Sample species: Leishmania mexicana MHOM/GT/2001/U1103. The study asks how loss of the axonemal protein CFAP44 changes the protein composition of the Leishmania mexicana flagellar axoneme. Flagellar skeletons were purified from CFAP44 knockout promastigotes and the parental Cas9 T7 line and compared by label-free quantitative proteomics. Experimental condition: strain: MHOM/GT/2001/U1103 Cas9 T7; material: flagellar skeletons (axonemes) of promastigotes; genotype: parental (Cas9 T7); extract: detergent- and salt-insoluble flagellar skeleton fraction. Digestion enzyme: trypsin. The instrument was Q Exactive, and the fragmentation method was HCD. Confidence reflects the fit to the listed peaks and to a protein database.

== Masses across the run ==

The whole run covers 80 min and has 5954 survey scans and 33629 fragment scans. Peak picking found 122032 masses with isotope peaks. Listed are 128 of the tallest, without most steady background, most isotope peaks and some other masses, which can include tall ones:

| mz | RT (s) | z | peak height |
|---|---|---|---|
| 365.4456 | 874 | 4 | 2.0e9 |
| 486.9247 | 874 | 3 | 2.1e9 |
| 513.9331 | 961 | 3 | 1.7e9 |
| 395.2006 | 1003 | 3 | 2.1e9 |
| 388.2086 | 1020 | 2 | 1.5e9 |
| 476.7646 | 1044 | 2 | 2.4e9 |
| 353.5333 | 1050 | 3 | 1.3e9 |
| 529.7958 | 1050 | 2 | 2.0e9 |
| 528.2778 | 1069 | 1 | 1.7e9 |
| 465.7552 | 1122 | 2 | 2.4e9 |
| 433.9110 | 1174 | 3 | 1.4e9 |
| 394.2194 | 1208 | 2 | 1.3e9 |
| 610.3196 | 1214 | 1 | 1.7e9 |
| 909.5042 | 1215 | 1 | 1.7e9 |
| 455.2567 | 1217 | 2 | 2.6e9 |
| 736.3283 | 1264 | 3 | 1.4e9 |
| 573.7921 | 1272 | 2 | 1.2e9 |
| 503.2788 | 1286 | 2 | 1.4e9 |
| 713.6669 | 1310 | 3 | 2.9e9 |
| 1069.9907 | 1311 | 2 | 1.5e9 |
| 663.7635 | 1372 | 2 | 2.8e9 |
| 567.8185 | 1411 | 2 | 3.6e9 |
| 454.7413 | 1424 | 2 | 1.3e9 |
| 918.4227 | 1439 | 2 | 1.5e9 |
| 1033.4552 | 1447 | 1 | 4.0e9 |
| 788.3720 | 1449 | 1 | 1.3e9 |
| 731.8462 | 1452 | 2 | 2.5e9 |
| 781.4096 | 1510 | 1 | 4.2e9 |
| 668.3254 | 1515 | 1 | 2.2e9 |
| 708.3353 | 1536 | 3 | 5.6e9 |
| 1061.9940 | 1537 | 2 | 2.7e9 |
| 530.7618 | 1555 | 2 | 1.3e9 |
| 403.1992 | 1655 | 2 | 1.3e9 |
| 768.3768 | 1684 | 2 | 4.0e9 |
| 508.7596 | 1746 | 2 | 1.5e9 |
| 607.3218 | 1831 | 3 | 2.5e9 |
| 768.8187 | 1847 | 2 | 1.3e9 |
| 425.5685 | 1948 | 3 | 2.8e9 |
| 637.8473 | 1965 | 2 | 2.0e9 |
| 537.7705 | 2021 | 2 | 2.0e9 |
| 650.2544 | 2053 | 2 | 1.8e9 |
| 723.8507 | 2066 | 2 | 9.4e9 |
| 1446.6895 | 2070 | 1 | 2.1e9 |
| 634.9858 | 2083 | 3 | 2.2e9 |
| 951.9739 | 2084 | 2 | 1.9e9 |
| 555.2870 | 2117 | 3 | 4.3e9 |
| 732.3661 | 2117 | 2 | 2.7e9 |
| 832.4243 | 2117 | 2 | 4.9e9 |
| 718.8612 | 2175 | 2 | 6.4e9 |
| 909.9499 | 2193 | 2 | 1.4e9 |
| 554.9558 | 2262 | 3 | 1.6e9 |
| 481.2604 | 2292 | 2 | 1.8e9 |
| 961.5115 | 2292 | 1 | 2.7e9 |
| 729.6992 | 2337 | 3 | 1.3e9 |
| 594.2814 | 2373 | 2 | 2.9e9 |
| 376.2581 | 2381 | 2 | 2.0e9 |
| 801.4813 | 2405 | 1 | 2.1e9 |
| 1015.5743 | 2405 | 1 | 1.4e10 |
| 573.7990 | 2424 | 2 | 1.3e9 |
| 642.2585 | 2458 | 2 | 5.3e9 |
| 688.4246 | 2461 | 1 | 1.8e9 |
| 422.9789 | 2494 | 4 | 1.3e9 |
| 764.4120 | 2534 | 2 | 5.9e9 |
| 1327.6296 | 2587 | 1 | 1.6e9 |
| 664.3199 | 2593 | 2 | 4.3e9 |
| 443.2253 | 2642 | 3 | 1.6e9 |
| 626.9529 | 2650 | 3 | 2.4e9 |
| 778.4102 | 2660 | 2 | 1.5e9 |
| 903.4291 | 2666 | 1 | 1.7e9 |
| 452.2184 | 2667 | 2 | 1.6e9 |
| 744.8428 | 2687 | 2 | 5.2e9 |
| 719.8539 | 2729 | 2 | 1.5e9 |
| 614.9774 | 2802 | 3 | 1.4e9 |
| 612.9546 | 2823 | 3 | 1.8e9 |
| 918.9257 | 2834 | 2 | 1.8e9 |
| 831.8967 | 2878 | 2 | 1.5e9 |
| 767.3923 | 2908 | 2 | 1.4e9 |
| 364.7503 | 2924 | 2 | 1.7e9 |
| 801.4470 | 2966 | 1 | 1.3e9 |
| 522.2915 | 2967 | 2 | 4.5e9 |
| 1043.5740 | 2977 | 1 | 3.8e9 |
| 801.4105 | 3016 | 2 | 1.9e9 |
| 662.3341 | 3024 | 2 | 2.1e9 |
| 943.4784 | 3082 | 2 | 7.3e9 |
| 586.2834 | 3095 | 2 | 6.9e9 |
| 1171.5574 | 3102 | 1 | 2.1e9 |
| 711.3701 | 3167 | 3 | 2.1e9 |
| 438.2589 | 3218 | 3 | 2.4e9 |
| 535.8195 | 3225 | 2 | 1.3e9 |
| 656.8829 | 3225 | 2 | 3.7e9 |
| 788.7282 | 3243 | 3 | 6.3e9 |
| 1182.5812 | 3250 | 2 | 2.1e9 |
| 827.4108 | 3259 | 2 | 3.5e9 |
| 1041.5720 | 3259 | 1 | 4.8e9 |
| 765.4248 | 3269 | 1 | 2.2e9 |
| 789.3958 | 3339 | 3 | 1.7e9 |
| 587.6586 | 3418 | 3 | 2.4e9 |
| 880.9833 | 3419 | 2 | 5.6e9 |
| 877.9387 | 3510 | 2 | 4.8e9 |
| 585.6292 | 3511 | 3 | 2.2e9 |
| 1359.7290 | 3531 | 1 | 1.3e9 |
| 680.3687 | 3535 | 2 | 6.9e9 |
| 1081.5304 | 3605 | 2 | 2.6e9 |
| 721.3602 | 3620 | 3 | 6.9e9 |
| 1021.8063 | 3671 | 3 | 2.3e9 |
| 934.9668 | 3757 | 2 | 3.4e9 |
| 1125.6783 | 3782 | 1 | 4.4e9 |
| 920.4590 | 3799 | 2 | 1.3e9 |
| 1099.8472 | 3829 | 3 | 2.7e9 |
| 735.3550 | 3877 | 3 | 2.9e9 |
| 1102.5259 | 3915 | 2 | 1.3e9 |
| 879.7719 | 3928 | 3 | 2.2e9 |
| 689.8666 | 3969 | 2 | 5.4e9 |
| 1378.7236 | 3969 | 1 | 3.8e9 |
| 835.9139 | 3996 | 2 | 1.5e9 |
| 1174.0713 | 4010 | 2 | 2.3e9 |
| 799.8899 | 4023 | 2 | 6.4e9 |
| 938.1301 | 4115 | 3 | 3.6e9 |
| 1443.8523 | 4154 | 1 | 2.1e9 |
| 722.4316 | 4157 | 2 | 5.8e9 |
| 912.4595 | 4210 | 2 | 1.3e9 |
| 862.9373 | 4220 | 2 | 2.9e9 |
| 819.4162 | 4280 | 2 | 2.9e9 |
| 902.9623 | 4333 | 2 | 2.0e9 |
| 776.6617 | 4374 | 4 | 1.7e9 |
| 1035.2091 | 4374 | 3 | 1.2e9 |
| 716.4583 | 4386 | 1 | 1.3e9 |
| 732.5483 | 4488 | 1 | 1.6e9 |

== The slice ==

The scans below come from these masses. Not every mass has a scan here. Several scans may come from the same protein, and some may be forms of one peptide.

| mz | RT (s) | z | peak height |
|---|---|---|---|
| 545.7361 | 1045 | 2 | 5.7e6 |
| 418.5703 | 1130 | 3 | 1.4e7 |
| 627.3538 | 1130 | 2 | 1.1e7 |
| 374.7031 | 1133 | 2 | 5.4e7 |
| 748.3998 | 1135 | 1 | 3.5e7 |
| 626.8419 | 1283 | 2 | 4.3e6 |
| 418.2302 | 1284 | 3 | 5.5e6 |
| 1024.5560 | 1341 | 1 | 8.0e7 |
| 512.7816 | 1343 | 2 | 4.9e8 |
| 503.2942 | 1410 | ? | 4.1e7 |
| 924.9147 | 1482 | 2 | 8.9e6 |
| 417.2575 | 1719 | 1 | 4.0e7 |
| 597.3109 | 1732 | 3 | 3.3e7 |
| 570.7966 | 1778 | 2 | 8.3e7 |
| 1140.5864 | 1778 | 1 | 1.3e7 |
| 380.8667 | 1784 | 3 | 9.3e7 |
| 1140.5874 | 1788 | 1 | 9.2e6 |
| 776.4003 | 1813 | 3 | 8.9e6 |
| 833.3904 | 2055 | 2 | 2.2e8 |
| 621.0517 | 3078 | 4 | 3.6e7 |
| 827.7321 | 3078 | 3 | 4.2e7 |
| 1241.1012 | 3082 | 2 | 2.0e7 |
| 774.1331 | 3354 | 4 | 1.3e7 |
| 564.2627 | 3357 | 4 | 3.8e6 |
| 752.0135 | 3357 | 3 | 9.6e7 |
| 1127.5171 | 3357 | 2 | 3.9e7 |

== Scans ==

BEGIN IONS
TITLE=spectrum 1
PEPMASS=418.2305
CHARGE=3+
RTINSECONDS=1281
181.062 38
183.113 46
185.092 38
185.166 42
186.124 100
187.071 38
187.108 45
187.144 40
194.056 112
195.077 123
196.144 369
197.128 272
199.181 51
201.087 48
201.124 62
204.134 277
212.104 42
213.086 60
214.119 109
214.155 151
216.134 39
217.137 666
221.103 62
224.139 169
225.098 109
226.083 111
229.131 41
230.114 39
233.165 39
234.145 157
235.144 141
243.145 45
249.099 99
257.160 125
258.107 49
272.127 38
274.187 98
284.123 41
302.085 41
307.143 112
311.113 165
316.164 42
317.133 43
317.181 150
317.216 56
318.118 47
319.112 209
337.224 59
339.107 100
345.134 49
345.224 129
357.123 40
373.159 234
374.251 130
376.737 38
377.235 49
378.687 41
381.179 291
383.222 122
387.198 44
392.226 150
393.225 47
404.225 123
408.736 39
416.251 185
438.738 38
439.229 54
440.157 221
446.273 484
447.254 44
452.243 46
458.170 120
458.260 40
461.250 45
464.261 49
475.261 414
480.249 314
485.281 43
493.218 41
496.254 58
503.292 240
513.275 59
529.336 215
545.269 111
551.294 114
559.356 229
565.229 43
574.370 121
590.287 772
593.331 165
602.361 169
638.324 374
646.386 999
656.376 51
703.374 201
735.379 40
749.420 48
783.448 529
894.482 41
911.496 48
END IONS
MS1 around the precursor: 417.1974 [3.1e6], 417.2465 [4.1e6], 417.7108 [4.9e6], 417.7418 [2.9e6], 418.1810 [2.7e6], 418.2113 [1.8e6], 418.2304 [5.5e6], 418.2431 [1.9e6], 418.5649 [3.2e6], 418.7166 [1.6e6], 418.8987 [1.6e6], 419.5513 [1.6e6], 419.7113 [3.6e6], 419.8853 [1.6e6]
Identified fragments: y2 +VR 274.187, y3 +A 345.224, y4 +T 446.273, y5 +I 559.356, y6 +S 646.386, y7 +H 783.448, y7²⁺ 392.226, y8 +Q 911.496, y9²⁺ +N 513.275, y2-NH3 257.160, y7-H2O²⁺ 383.222, y8-NH3 894.482, y8-H2O²⁺ 447.254, int HSIT 439.229
Putative peptide: GAVNQHSITAVR (confident)
Likely co-fragmented peptide: MLDAASAR [z=2] - y4 404.225, y5 475.261, y6 590.287, y7 703.374

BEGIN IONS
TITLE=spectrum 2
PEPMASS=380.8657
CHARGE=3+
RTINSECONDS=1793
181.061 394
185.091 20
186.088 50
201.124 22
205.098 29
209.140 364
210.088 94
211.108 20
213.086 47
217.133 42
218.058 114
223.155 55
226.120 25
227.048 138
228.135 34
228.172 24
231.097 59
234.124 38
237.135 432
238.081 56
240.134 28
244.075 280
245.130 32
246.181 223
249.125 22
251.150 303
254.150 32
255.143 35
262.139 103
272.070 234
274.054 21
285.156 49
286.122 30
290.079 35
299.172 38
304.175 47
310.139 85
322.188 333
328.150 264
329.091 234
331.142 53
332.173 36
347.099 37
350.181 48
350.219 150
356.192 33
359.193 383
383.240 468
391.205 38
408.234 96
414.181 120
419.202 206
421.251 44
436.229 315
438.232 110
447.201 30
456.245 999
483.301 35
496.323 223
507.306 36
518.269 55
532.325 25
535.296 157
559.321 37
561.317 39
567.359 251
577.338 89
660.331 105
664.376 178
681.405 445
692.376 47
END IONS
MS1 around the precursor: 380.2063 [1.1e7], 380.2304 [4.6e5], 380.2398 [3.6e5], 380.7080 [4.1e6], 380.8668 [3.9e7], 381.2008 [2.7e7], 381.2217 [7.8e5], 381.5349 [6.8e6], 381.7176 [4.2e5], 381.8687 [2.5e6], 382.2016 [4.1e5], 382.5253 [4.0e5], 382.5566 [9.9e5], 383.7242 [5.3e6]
Identified fragments: y2 +VK 246.181, y3 +H 383.240, y4 +L 496.323, y5 +A 567.359, y6 +N 681.405, b2 +EC(+57.02) 290.079, b3 +G 347.099, y2-H2O 228.172, y6-NH3 664.376, b2-H2O 272.070, b3-H2O 329.091, int GIN 285.156, int INA 299.172, int ALH 322.188, int C(+57.02)GI 331.142, int LHV 350.219, int GINA 356.192, int ALHV 421.251, int NALH 436.229
Putative peptide: EC(+57.02)GINALHVK (confident)

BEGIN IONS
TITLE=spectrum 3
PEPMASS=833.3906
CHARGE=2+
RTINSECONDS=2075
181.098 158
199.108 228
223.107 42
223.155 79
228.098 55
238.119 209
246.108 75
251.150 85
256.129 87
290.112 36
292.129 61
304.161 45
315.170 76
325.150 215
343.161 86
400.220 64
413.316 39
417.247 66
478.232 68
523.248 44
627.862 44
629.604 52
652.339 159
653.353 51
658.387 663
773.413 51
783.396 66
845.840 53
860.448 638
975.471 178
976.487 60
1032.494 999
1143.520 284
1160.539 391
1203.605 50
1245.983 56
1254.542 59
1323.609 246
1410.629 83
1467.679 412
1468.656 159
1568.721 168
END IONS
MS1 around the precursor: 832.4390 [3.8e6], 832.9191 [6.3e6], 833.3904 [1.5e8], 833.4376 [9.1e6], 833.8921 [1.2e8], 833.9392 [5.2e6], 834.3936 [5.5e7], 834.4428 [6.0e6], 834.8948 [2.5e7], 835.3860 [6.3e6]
Identified fragments: nothing assigned
Putative peptide: no confident match

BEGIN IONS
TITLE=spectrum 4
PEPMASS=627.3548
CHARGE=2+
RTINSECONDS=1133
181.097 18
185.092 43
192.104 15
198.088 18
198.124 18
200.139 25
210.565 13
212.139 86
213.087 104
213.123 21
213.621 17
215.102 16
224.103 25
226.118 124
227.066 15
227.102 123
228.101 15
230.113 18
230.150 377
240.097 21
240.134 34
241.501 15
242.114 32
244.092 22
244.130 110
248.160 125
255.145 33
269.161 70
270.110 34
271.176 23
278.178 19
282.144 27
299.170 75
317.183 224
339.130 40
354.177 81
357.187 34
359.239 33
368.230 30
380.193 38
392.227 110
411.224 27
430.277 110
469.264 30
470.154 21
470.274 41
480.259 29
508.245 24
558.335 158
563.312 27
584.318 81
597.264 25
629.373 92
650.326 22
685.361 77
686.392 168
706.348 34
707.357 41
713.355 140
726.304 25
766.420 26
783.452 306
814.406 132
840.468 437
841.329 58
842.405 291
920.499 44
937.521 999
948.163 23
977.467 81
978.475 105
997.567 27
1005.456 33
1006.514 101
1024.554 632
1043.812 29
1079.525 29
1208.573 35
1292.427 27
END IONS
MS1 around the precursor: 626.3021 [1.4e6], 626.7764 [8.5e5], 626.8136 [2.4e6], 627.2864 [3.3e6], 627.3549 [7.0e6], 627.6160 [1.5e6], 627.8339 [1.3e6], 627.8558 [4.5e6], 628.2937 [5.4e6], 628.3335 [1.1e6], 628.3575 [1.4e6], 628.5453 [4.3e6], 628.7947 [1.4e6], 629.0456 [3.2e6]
Identified fragments: y3 +ALR 359.239, y4 +A 430.277, y5 +Q 558.335, y6 +A 629.373, y7 +G 686.392, y8 +P 783.452, y8²⁺ 392.227, y9 +G 840.468, y10 +P 937.521, y10²⁺ 469.264, y11 +S 1024.554, b2 +TK 230.150, b3 +S 317.183, y2-NH3 271.176, y8-NH3 766.420, y10-NH3 920.499, b2-H2O 212.139, b2-NH3 213.123, b3-H2O 299.170, int SP 185.092, int SPG-H2O 224.103, int PGA 226.118, int SPG 242.114, int PGAQ 354.177, int PGPGA 380.193
Putative peptide: TKSPGPGAQAALR (confident)
Likely co-fragmented peptide: RAELNEEYTK [z=2] - y2 248.160, b3 357.187, y3 411.224, b4 470.274, b5 584.318, b6 713.355, b7 842.405, b8 1005.456

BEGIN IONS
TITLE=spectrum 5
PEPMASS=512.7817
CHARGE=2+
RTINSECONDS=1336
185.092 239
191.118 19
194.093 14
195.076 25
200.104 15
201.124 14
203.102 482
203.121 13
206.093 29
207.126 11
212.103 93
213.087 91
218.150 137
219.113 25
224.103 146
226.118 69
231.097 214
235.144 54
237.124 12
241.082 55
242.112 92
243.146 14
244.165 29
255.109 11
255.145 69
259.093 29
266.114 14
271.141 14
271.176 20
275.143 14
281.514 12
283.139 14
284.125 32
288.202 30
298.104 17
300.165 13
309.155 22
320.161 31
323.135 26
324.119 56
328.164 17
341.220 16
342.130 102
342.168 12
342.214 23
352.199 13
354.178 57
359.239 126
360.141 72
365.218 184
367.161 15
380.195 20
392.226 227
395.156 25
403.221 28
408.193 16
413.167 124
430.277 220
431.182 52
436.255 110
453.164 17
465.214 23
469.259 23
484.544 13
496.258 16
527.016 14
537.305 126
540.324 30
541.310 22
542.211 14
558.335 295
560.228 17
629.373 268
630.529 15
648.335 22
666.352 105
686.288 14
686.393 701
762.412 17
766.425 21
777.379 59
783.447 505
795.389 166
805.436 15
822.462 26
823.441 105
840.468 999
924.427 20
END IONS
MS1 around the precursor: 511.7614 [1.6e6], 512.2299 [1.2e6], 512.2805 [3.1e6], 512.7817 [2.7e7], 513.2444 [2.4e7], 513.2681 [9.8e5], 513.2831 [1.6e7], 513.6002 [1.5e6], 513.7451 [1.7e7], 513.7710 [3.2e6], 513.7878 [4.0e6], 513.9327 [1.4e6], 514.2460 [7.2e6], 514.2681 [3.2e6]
Against scan 4, the neutral mass is about 229.15 Da lighter. The peaks in common include that scan's y4, y5, y6, y7, y8, y8²⁺, y9 and y10²⁺.
Identified fragments: y2 +LR 288.202, y3 +A 359.239, y4 +A 430.277, y5 +Q 558.335, y6 +A 629.373, y7 +G 686.393, y8 +P 783.447, y8²⁺ 392.226, y9 +G 840.468, y10²⁺ +P 469.259, b2 +SP 185.092, b3 +G 242.112, y2-NH3 271.176, y3-NH3 342.214, y5-NH3 541.310, y8-NH3 766.425, y9-NH3 823.441, b3-H2O 224.103, int AQ 200.104, int GPG 212.103, int PGA 226.118, int AQA 271.141, int GPGA 283.139, int PGPG 309.155, int GAQA 328.164, int PGAQ 354.178, int PGPGA 380.195
Putative peptide: SPGPGAQAALR (confident)
Likely co-fragmented peptide: TEEETAFAK [z=2] - y2 218.150, b2 231.097, b3 360.141, y3 365.218, y4 436.255, y5 537.305, y7 795.389, y8 924.427

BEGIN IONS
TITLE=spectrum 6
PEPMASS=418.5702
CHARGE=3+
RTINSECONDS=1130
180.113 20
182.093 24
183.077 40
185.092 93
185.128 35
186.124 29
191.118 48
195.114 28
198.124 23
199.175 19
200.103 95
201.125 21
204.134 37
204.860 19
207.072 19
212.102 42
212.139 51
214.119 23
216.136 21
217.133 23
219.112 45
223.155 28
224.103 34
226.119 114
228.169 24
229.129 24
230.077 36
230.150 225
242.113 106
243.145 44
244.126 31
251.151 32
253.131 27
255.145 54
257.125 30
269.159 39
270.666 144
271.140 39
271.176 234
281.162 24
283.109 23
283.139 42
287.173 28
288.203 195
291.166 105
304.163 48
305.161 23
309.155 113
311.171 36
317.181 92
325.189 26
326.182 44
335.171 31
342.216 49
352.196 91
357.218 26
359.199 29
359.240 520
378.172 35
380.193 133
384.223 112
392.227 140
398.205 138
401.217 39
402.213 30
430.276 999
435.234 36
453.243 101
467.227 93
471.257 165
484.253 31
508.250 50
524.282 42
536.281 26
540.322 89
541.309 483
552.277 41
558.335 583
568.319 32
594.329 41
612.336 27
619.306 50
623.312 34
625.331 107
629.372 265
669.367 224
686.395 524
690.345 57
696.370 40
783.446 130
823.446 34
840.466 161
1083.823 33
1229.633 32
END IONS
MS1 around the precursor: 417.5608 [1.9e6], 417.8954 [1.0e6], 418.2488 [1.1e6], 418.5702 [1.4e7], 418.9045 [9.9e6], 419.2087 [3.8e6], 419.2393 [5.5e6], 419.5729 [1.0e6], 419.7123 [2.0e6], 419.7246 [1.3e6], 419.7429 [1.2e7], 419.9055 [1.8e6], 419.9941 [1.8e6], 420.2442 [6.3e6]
Same neutral mass as scan 4, in a different charge state and at about the same time. The peaks in common include that scan's y3, y4, y5, y6, y7, y8, y8²⁺ and y9.
Identified fragments: y2 +LR 288.203, y3 +A 359.240, y4 +A 430.276, y5 +Q 558.335, y6 +A 629.372, y7 +G 686.395, y8 +P 783.446, y8²⁺ 392.227, y9 +G 840.466, b2 +TK 230.150, b3 +S 317.181, b5 +PG 471.257, b7 +PG 625.331, b8 +A 696.370, y2-NH3 271.176, y3-NH3 342.216, y5-NH3 541.309, y7-NH3 669.367, y9-NH3 823.446, b2-H2O 212.139, b5-H2O 453.243, b7-H2O²⁺ 304.163, int SP 185.092, int AL 185.128, int KS-H2O 198.124, int AQ 200.103, int GPG 212.102, int KS 216.136, int SPG-H2O 224.103, int PGA 226.119, int SPG 242.113, int GAQ 257.125, int AQA 271.140, int GPGA 283.139, int PGPG 309.155, int PGPGA 380.193, int QAAL 384.223, int PGPGAQ 508.250
Putative peptide: TKSPGPGAQAALR (confident)

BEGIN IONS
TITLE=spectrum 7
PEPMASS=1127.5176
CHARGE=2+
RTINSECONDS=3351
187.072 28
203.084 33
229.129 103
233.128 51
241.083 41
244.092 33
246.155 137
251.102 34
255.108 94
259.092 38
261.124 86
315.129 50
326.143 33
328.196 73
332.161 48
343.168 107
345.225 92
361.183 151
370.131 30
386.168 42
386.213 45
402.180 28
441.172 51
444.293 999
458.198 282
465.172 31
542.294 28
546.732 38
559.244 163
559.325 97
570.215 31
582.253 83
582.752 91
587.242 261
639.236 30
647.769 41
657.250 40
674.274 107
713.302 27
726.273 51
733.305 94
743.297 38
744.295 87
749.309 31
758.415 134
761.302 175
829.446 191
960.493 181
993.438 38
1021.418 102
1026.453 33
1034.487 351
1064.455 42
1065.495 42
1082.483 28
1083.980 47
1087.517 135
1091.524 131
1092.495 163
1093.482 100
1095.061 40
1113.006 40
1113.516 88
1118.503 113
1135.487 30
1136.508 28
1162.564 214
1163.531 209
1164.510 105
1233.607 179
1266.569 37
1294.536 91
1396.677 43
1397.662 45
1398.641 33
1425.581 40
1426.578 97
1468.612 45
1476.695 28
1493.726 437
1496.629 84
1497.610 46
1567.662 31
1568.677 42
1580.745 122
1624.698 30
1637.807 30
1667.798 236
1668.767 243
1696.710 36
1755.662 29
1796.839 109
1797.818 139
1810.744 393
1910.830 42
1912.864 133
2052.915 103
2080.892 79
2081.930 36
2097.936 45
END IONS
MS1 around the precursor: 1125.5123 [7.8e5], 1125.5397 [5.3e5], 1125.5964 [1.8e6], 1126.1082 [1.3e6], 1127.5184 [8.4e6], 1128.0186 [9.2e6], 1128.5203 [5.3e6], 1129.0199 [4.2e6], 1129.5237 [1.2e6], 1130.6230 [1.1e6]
Identified fragments: y2 +AR 246.155, y3 +V 345.225, y4 +V 444.293, y5 +D 559.325, y7 +AQ 758.415, y8 +A 829.446, y9 +M 960.493, y10 +M 1091.524, y11 +A 1162.564, y12 +A 1233.607, y13 +Y 1396.677, y14 +P 1493.726, y15 +S 1580.745, y16 +S 1667.798, y17 +E 1796.839, y19²⁺ +RD 1034.487, b2 +AD 187.072, b3 +R 343.168, b4 +D 458.198, b5 +E 587.242, b6 +S 674.274, b7 +S 761.302, b9 +PY 1021.418, b10²⁺ +A 546.732, b11²⁺ +A 582.253, b12 +M 1294.536, b12²⁺ 647.769, b13 +M 1425.581, b13²⁺ 713.302, b14 +A 1496.629, b15 +A 1567.662, b17 +QD 1810.744, y2-NH3 229.129, y3-NH3 328.196, y5-NH3 542.294, y14-NH3 1476.695, b3-NH3 326.143, b4-NH3 441.172, b5-NH3 570.215, b6-NH3 657.250, b7-H2O 743.297, a5 559.244, a14 1468.612, precursor-H2O²⁺ 1118.503, int AM 203.084, int PY-CO 233.128, int QD 244.092, int PY 261.124, int AQD 315.129, int PYA 332.161, int AAQD 386.168, int MAAQ 402.180, b11²⁺ iso1 582.752, b15 iso1 1568.677
Putative peptide: ADRDESSPYAAMMAAQDVVAR (confident)

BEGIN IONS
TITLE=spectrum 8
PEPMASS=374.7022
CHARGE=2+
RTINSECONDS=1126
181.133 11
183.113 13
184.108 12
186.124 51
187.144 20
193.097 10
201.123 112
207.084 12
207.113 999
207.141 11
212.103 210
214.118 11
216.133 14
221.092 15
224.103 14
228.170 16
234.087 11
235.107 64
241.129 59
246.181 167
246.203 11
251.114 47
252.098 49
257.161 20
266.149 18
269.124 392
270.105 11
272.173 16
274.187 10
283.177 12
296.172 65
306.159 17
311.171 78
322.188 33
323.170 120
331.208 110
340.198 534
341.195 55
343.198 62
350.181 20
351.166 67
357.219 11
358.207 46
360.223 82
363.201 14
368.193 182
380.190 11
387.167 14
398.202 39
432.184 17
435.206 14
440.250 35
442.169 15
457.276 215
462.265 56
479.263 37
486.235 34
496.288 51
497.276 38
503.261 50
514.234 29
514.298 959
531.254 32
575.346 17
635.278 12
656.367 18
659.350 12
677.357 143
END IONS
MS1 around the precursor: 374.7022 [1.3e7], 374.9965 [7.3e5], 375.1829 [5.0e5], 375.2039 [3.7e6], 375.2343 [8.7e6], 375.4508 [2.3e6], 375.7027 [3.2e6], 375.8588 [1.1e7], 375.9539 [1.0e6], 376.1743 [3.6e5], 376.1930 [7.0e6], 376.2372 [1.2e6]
Identified fragments: y2 +VK 246.181, y3 +N 360.223, y4 +P 457.276, y5 +G 514.298, y6 +Y 677.357, b2 +AY 235.107, y2-H2O 228.170, y3-NH3 343.198, y4-NH3 440.250, y5-NH3 497.276, a2 207.113, int PN-CO 184.108, int NV-CO 186.124, int YG-CO 193.097, int PN 212.103, int NV 214.118, int YG 221.092, int GPN 269.124, int PNV 311.171, int GPNV 368.193, int YGPN 432.184
Putative peptide: AYGPNVK (confident)

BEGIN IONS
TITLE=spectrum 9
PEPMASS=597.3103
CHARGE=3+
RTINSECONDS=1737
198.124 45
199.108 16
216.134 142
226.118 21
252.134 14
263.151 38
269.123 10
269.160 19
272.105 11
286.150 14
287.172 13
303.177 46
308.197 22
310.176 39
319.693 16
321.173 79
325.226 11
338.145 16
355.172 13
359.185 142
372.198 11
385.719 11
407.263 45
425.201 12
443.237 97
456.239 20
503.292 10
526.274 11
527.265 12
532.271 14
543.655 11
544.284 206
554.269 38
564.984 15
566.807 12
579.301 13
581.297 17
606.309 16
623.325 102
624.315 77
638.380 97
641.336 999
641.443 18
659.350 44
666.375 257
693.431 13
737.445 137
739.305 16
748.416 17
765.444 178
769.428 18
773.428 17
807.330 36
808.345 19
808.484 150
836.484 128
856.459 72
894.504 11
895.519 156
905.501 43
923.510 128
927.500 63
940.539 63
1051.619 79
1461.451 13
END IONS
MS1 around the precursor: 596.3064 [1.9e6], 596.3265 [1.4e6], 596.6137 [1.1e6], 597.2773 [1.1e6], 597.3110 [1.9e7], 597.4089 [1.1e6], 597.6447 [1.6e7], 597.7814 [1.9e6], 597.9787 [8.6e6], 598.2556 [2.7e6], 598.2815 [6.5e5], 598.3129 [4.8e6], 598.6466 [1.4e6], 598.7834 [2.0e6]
Identified fragments: nothing assigned
Putative peptide: none found

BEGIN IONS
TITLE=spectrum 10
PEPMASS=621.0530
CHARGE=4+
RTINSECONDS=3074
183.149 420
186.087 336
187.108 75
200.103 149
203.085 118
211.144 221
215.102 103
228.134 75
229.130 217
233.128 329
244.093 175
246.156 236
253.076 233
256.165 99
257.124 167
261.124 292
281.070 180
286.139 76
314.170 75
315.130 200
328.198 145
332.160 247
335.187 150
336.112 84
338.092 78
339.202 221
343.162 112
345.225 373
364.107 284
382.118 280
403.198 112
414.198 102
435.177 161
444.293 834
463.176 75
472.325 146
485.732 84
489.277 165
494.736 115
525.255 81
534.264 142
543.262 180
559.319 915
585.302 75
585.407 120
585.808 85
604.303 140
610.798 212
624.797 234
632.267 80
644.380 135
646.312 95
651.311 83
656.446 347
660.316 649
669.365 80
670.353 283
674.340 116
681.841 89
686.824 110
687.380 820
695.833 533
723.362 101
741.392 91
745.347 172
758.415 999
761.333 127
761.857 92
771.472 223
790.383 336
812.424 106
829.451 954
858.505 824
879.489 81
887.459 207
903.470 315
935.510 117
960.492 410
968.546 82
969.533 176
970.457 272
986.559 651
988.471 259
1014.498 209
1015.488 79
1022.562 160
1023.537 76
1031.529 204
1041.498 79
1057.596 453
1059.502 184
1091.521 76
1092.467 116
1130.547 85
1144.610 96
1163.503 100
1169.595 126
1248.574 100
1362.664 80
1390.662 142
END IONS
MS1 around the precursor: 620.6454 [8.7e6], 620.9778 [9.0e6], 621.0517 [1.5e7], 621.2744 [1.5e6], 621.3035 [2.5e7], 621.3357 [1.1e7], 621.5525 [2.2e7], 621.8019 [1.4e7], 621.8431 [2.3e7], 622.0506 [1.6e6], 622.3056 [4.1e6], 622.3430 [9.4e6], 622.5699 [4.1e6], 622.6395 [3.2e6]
Against scan 7, the neutral mass is about 227.16 Da heavier. Shared peaks include scan 7's y2, y3, y4, y5, y7, y8 and y9. Moved by the same mass, divided by the ion's charge: that scan's b7 to 988.471 (b9 here), b9 to 1248.574 (b11 here), b10²⁺ to 660.316 (b12²⁺ here), b11²⁺ to 695.833 (b13²⁺ here).
Identified fragments: y2 +AR 246.156, y3 +V 345.225, y4 +V 444.293, y5 +D 559.319, y6 +Q 687.380, y7 +A 758.415, y8 +A 829.451, y9 +M 960.492, b9 988.471, b9²⁺ 494.736, b10²⁺ +P 543.262, b11 +Y 1248.574, b11²⁺ 624.797, b12²⁺ +A 660.316, b13 +A 1390.662, b13²⁺ 695.833, y3-NH3 328.198, y6-H2O 669.365, y6-NH3 670.353, y6-H2O²⁺ 335.187, y7-NH3 741.392, y8-NH3 812.424, b2-NH3 211.144, b9-H2O 970.457, b9-H2O²⁺ 485.732, b10-H2O²⁺ 534.264, b12-H2O²⁺ 651.311, b13-H2O²⁺ 686.824, a13 1362.664, int DV-CO 187.108, int AQ 200.103, int AM 203.085, int DV 215.102, int PY-CO 233.128, int QD 244.093, int PY 261.124, int DVV 314.170, int AQD 315.130, int PYA 332.160, int QDV 343.162, int PYAA 403.198, int AQDV 414.198
Putative peptide: VKADRDESSPYAAMMAAQDVVAR (confident)

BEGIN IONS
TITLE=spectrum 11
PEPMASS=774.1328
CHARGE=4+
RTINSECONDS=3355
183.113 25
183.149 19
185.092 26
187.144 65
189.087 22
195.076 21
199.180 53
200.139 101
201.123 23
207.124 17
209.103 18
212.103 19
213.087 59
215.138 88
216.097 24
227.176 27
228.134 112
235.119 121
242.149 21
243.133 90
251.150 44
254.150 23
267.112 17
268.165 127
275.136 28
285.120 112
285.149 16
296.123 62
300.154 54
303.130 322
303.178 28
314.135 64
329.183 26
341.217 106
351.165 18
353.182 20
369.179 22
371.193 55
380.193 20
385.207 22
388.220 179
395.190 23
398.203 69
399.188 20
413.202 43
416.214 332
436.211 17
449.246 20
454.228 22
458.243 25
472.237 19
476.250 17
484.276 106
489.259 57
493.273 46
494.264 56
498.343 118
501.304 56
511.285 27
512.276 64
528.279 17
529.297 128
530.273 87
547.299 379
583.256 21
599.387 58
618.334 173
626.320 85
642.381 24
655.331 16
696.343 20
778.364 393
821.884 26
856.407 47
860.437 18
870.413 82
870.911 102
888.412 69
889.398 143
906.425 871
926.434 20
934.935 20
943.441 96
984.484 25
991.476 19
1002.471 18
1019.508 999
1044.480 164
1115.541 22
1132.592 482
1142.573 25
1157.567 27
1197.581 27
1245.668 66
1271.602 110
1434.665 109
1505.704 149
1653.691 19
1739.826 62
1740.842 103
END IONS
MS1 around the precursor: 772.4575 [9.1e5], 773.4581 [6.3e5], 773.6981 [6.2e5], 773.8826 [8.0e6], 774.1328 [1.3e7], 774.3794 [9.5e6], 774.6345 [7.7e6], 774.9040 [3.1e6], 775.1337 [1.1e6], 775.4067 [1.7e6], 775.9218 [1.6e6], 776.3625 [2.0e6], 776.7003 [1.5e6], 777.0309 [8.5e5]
Identified fragments: nothing assigned
Putative peptide: unidentified
A peptide near this m/z would explain some peaks: STNLLIQC(+57.02)APFQR [z=2] - b2 189.087, b3 303.130, y2 303.178, b4 416.214, b5 529.297, y4 547.299, y5 618.334, b6 642.381, y6 778.364, y7 906.425, y8 1019.508, y9 1132.592

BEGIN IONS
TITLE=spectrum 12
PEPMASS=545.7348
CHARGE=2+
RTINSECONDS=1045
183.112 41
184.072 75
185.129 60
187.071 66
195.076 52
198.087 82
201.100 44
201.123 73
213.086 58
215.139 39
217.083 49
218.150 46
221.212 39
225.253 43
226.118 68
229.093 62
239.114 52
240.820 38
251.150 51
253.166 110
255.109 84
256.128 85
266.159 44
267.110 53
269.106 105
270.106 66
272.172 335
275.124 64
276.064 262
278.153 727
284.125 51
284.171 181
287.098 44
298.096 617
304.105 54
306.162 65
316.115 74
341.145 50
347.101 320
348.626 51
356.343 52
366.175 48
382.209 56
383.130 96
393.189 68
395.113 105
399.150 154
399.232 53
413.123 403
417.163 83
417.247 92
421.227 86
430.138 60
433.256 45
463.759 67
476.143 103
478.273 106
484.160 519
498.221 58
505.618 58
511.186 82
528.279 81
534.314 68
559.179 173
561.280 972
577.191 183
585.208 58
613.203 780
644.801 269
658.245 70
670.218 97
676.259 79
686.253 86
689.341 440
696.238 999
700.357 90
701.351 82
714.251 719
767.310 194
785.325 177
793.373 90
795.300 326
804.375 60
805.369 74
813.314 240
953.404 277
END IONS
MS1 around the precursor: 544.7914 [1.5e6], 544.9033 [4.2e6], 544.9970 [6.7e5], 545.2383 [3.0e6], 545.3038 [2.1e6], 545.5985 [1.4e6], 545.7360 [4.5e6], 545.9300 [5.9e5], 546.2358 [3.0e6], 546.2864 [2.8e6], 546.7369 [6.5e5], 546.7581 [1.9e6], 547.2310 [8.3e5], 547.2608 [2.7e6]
Identified fragments: y2 +MK 278.153, y4 +TV 478.273, y7 +DAE 793.373, y8 +C(+57.02) 953.404, b2 +HC(+57.02) 298.096, b3 +D 413.123, b4 +A 484.160, b5 +E 613.203, b6 +T 714.251, b7 +V 813.314, b3-H2O 395.113, b6-H2O 696.238, b6-H2O²⁺ 348.626, a5 585.208, a6 686.253, a7 785.325, int TV-H2O 183.112, int DA 187.071, int TV 201.123, int C(+57.02)D 276.064, int DAE 316.115, int C(+57.02)DA 347.101, int DAET 417.163, int C(+57.02)DAE 476.143
Putative peptide: HC(+57.02)DAETVMK (confident)

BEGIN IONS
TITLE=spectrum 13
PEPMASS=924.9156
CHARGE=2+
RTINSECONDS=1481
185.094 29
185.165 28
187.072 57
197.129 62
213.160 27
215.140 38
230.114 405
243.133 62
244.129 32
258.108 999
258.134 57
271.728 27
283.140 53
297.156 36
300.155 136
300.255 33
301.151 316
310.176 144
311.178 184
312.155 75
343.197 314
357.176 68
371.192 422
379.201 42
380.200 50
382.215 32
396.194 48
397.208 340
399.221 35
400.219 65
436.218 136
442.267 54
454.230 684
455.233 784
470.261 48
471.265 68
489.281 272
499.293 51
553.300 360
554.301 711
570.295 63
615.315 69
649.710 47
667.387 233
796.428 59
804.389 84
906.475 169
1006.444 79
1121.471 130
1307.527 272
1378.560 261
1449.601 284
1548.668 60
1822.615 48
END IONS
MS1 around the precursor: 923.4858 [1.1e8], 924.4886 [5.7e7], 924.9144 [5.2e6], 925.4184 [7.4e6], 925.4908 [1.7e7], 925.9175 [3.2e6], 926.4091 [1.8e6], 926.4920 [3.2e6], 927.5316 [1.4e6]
Identified fragments: y5 489.281, y8 +EAD 804.389, y10 +SD 1006.444, y11 +D 1121.471, y13 +AD 1307.527, y14 +A 1378.560, y15 +A 1449.601, y16 +V 1548.668, b3 +SAA 230.114, b4 +A 301.151, b5 +V 400.219, b6 +A 471.265, b4-H2O 283.140, b5-H2O 382.215, int AAT 244.129, int AAD 258.108
Putative peptide: SAAAVAAADDSDEADAATAR (fairly confident)

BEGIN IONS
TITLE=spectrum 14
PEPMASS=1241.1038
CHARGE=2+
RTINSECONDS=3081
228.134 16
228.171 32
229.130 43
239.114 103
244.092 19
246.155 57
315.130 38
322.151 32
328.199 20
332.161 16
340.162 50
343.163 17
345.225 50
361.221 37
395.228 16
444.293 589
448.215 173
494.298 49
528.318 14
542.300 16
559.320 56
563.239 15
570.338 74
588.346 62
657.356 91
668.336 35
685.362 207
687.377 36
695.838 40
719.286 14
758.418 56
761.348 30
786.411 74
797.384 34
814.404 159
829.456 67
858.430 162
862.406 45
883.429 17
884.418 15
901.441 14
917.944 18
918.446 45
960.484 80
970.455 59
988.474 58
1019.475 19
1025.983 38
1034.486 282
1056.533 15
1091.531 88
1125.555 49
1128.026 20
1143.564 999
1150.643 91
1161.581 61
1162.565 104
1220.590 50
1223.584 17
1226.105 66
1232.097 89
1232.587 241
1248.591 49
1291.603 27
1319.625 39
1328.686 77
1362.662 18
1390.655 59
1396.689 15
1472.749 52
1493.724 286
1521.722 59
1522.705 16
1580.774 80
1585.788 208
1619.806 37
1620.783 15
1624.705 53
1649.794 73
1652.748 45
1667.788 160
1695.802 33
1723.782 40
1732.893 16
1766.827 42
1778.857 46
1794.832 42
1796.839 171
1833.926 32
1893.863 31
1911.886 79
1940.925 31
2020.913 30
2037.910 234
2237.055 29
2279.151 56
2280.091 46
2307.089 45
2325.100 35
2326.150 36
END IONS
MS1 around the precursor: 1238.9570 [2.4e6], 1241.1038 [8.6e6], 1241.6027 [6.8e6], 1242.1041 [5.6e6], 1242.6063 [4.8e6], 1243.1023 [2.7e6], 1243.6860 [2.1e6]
Same neutral mass as scan 10, in a different charge state and at about the same time. The peaks in common include that scan's y2, y3, y4, y5, y6, y7, y8 and y9.
Identified fragments: y2 +AR 246.155, y3 +V 345.225, y4 +V 444.293, y5 +D 559.320, y6 +Q 687.377, y7 +A 758.418, y8 +A 829.456, y9 +M 960.484, y10 +M 1091.531, y11 +A 1162.565, y13 +YA 1396.689, y14 +P 1493.724, y15 +S 1580.774, y16 +S 1667.788, y17 +E 1796.839, y18 +D 1911.886, y19²⁺ +R 1034.486, b2 +VK 228.171, b5 +ADR 570.338, b6 +D 685.362, b7 +E 814.404, b8 +S 901.441, b9 +S 988.474, b11 +PY 1248.591, b12 +A 1319.625, b13 +A 1390.655, b13²⁺ 695.838, b14 +M 1521.722, b14²⁺ 761.348, b15 +M 1652.748, b16 +A 1723.782, b16²⁺ 862.406, b17 +A 1794.832, b19 +QD 2037.910, b22 +VVA 2307.089, y2-NH3 229.130, y3-NH3 328.199, y5-NH3 542.300, y16-H2O 1649.794, y18-H2O 1893.863, y19-NH3²⁺ 1025.983, b6-NH3 668.336, b7-NH3 797.384, b8-H2O 883.429, b8-NH3 884.418, b9-H2O 970.455, b19-NH3 2020.913, a7 786.411, a11 1220.590, a13 1362.662, a17 1766.827, precursor-H2O²⁺ 1232.097, precursor-NH3²⁺ 1232.587, int QD 244.092, int AQD 315.130, int PYA 332.161, int QDV 343.163
Putative peptide: VKADRDESSPYAAMMAAQDVVAR (confident)

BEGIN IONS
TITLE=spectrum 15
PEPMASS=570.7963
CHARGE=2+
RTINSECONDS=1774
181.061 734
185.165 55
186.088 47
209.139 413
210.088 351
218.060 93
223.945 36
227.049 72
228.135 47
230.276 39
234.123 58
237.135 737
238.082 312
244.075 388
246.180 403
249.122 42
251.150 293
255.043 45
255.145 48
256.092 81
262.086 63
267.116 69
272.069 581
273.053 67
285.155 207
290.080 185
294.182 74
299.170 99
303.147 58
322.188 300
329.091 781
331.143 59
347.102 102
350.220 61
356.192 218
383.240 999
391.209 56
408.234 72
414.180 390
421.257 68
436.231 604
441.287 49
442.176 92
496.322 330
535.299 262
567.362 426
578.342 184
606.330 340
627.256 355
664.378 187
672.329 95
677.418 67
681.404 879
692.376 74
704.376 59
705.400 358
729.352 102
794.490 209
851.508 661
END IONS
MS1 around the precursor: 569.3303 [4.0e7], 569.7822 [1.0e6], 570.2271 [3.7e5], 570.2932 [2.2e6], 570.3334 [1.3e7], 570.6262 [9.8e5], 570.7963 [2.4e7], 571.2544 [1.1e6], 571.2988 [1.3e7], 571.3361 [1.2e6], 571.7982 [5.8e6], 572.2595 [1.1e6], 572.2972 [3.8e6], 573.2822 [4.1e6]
Same neutral mass as scan 2, at another charge and at about the same time. The peaks in common include scan 2's b2, b3, y2, y3, y4, y5 and y6.
Identified fragments: y2 +VK 246.180, y3 +H 383.240, y4 +L 496.322, y5 +A 567.362, y6 +N 681.404, y7 +I 794.490, y8 +G 851.508, b2 +EC(+57.02) 290.080, b3 +G 347.102, y6-NH3 664.378, b2-H2O 272.069, b3-H2O 329.091, b4-H2O 442.176, b6-H2O 627.256, a2 262.086, int NA 186.088, int HV-CO 209.139, int C(+57.02)G 218.060, int IN 228.135, int HV 237.135, int LH 251.150, int GIN 285.155, int INA 299.170, int ALH 322.188, int C(+57.02)GI 331.143, int LHV 350.220, int GINA 356.192, int ALHV 421.257, int NALH 436.231
Putative peptide: EC(+57.02)GINALHVK (confident)

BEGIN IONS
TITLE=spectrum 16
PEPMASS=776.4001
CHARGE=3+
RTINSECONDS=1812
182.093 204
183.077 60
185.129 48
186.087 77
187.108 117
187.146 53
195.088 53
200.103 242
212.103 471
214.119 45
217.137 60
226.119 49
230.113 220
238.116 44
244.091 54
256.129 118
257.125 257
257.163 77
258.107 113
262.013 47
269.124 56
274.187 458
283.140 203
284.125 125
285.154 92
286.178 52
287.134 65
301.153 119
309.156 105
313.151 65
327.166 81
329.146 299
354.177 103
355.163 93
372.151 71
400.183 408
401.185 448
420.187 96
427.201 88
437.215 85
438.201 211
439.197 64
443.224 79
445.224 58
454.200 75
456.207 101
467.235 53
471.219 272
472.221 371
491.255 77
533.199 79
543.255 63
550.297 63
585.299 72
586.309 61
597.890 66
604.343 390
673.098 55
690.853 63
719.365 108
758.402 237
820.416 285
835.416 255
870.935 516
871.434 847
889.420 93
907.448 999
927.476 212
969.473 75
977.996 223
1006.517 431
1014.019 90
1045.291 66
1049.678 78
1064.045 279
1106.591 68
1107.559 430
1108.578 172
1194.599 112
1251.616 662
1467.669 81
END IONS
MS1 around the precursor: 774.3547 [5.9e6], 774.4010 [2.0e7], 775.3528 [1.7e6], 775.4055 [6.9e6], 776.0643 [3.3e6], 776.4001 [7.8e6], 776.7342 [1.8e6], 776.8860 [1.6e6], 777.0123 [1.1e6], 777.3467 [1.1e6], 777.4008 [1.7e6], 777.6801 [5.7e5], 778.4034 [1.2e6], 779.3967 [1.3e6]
Identified fragments: nothing assigned
Putative peptide: unknown
A peptide near this m/z would explain some peaks: ASAAGSTVSTDLSASAR [z=2] - b3 230.113, b4 301.153, y5 491.255, y6 604.343, y7 719.365, y8 820.416, y9 907.448, y10 1006.517, y11 1107.559, y12 1194.599, y13 1251.616

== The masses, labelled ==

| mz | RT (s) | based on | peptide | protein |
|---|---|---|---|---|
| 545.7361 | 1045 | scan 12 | HC(+57.02)DAETVMK | Uncharacterized protein (E9B5U7) |
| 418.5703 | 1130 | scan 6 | TKSPGPGAQAALR | 40S ribosomal protein S14 (E9AZR2) |
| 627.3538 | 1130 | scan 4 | TKSPGPGAQAALR | 40S ribosomal protein S14 (E9AZR2) |
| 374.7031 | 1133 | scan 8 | AYGPNVK | 40S ribosomal protein S14 (E9AZR2) |
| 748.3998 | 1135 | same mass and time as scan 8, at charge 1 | AYGPNVK | 40S ribosomal protein S14 (E9AZR2) |
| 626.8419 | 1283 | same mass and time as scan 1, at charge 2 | GAVNQHSITAVR | Uncharacterized protein (E9B5U7) |
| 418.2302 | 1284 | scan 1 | GAVNQHSITAVR | Uncharacterized protein (E9B5U7) |
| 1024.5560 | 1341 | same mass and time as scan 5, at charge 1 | SPGPGAQAALR | 40S ribosomal protein S14 (E9AZR2) |
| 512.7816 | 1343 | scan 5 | SPGPGAQAALR | 40S ribosomal protein S14 (E9AZR2) |
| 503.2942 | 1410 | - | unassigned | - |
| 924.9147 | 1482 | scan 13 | SAAAVAAADDSDEADAATAR | Uncharacterized protein (E9B5U7) |
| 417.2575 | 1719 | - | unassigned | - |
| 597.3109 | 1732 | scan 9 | unassigned | - |
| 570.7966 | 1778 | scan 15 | EC(+57.02)GINALHVK | 40S ribosomal protein S14 (E9AZR2) |
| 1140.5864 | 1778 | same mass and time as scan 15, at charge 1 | EC(+57.02)GINALHVK | 40S ribosomal protein S14 (E9AZR2) |
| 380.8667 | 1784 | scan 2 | EC(+57.02)GINALHVK | 40S ribosomal protein S14 (E9AZR2) |
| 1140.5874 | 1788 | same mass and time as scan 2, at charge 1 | EC(+57.02)GINALHVK | 40S ribosomal protein S14 (E9AZR2) |
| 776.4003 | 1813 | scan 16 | unassigned | - |
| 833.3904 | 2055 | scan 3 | unassigned | - |
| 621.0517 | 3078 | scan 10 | VKADRDESSPYAAMMAAQDVVAR | 40S ribosomal protein S14 (E9AZR2) |
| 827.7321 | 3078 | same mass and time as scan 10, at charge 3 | VKADRDESSPYAAMMAAQDVVAR | 40S ribosomal protein S14 (E9AZR2) |
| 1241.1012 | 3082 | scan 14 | VKADRDESSPYAAMMAAQDVVAR | 40S ribosomal protein S14 (E9AZR2) |
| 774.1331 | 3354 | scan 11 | unassigned | - |
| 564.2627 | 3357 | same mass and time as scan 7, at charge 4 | ADRDESSPYAAMMAAQDVVAR | 40S ribosomal protein S14 (E9AZR2) |
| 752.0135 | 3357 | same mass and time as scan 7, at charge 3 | ADRDESSPYAAMMAAQDVVAR | 40S ribosomal protein S14 (E9AZR2) |
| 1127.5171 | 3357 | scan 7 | ADRDESSPYAAMMAAQDVVAR | 40S ribosomal protein S14 (E9AZR2) |

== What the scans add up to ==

- Scans 1, 12 and 13: 3 peptides of Uncharacterized protein (LMXM_34_0670, E9B5U7). These scans cover residues 2745-2756, 3032-3040 and 4095-4114 of its 4170 residues.
- Scans 2, 4, 5, 6, 7, 8, 10, 14 and 15: 6 peptides of 40S ribosomal protein S14 (LMXM_28_0960, E9AZR2). These scans cover residues 9-15, 55-77, 80-89 and 98-110 of its 144 residues.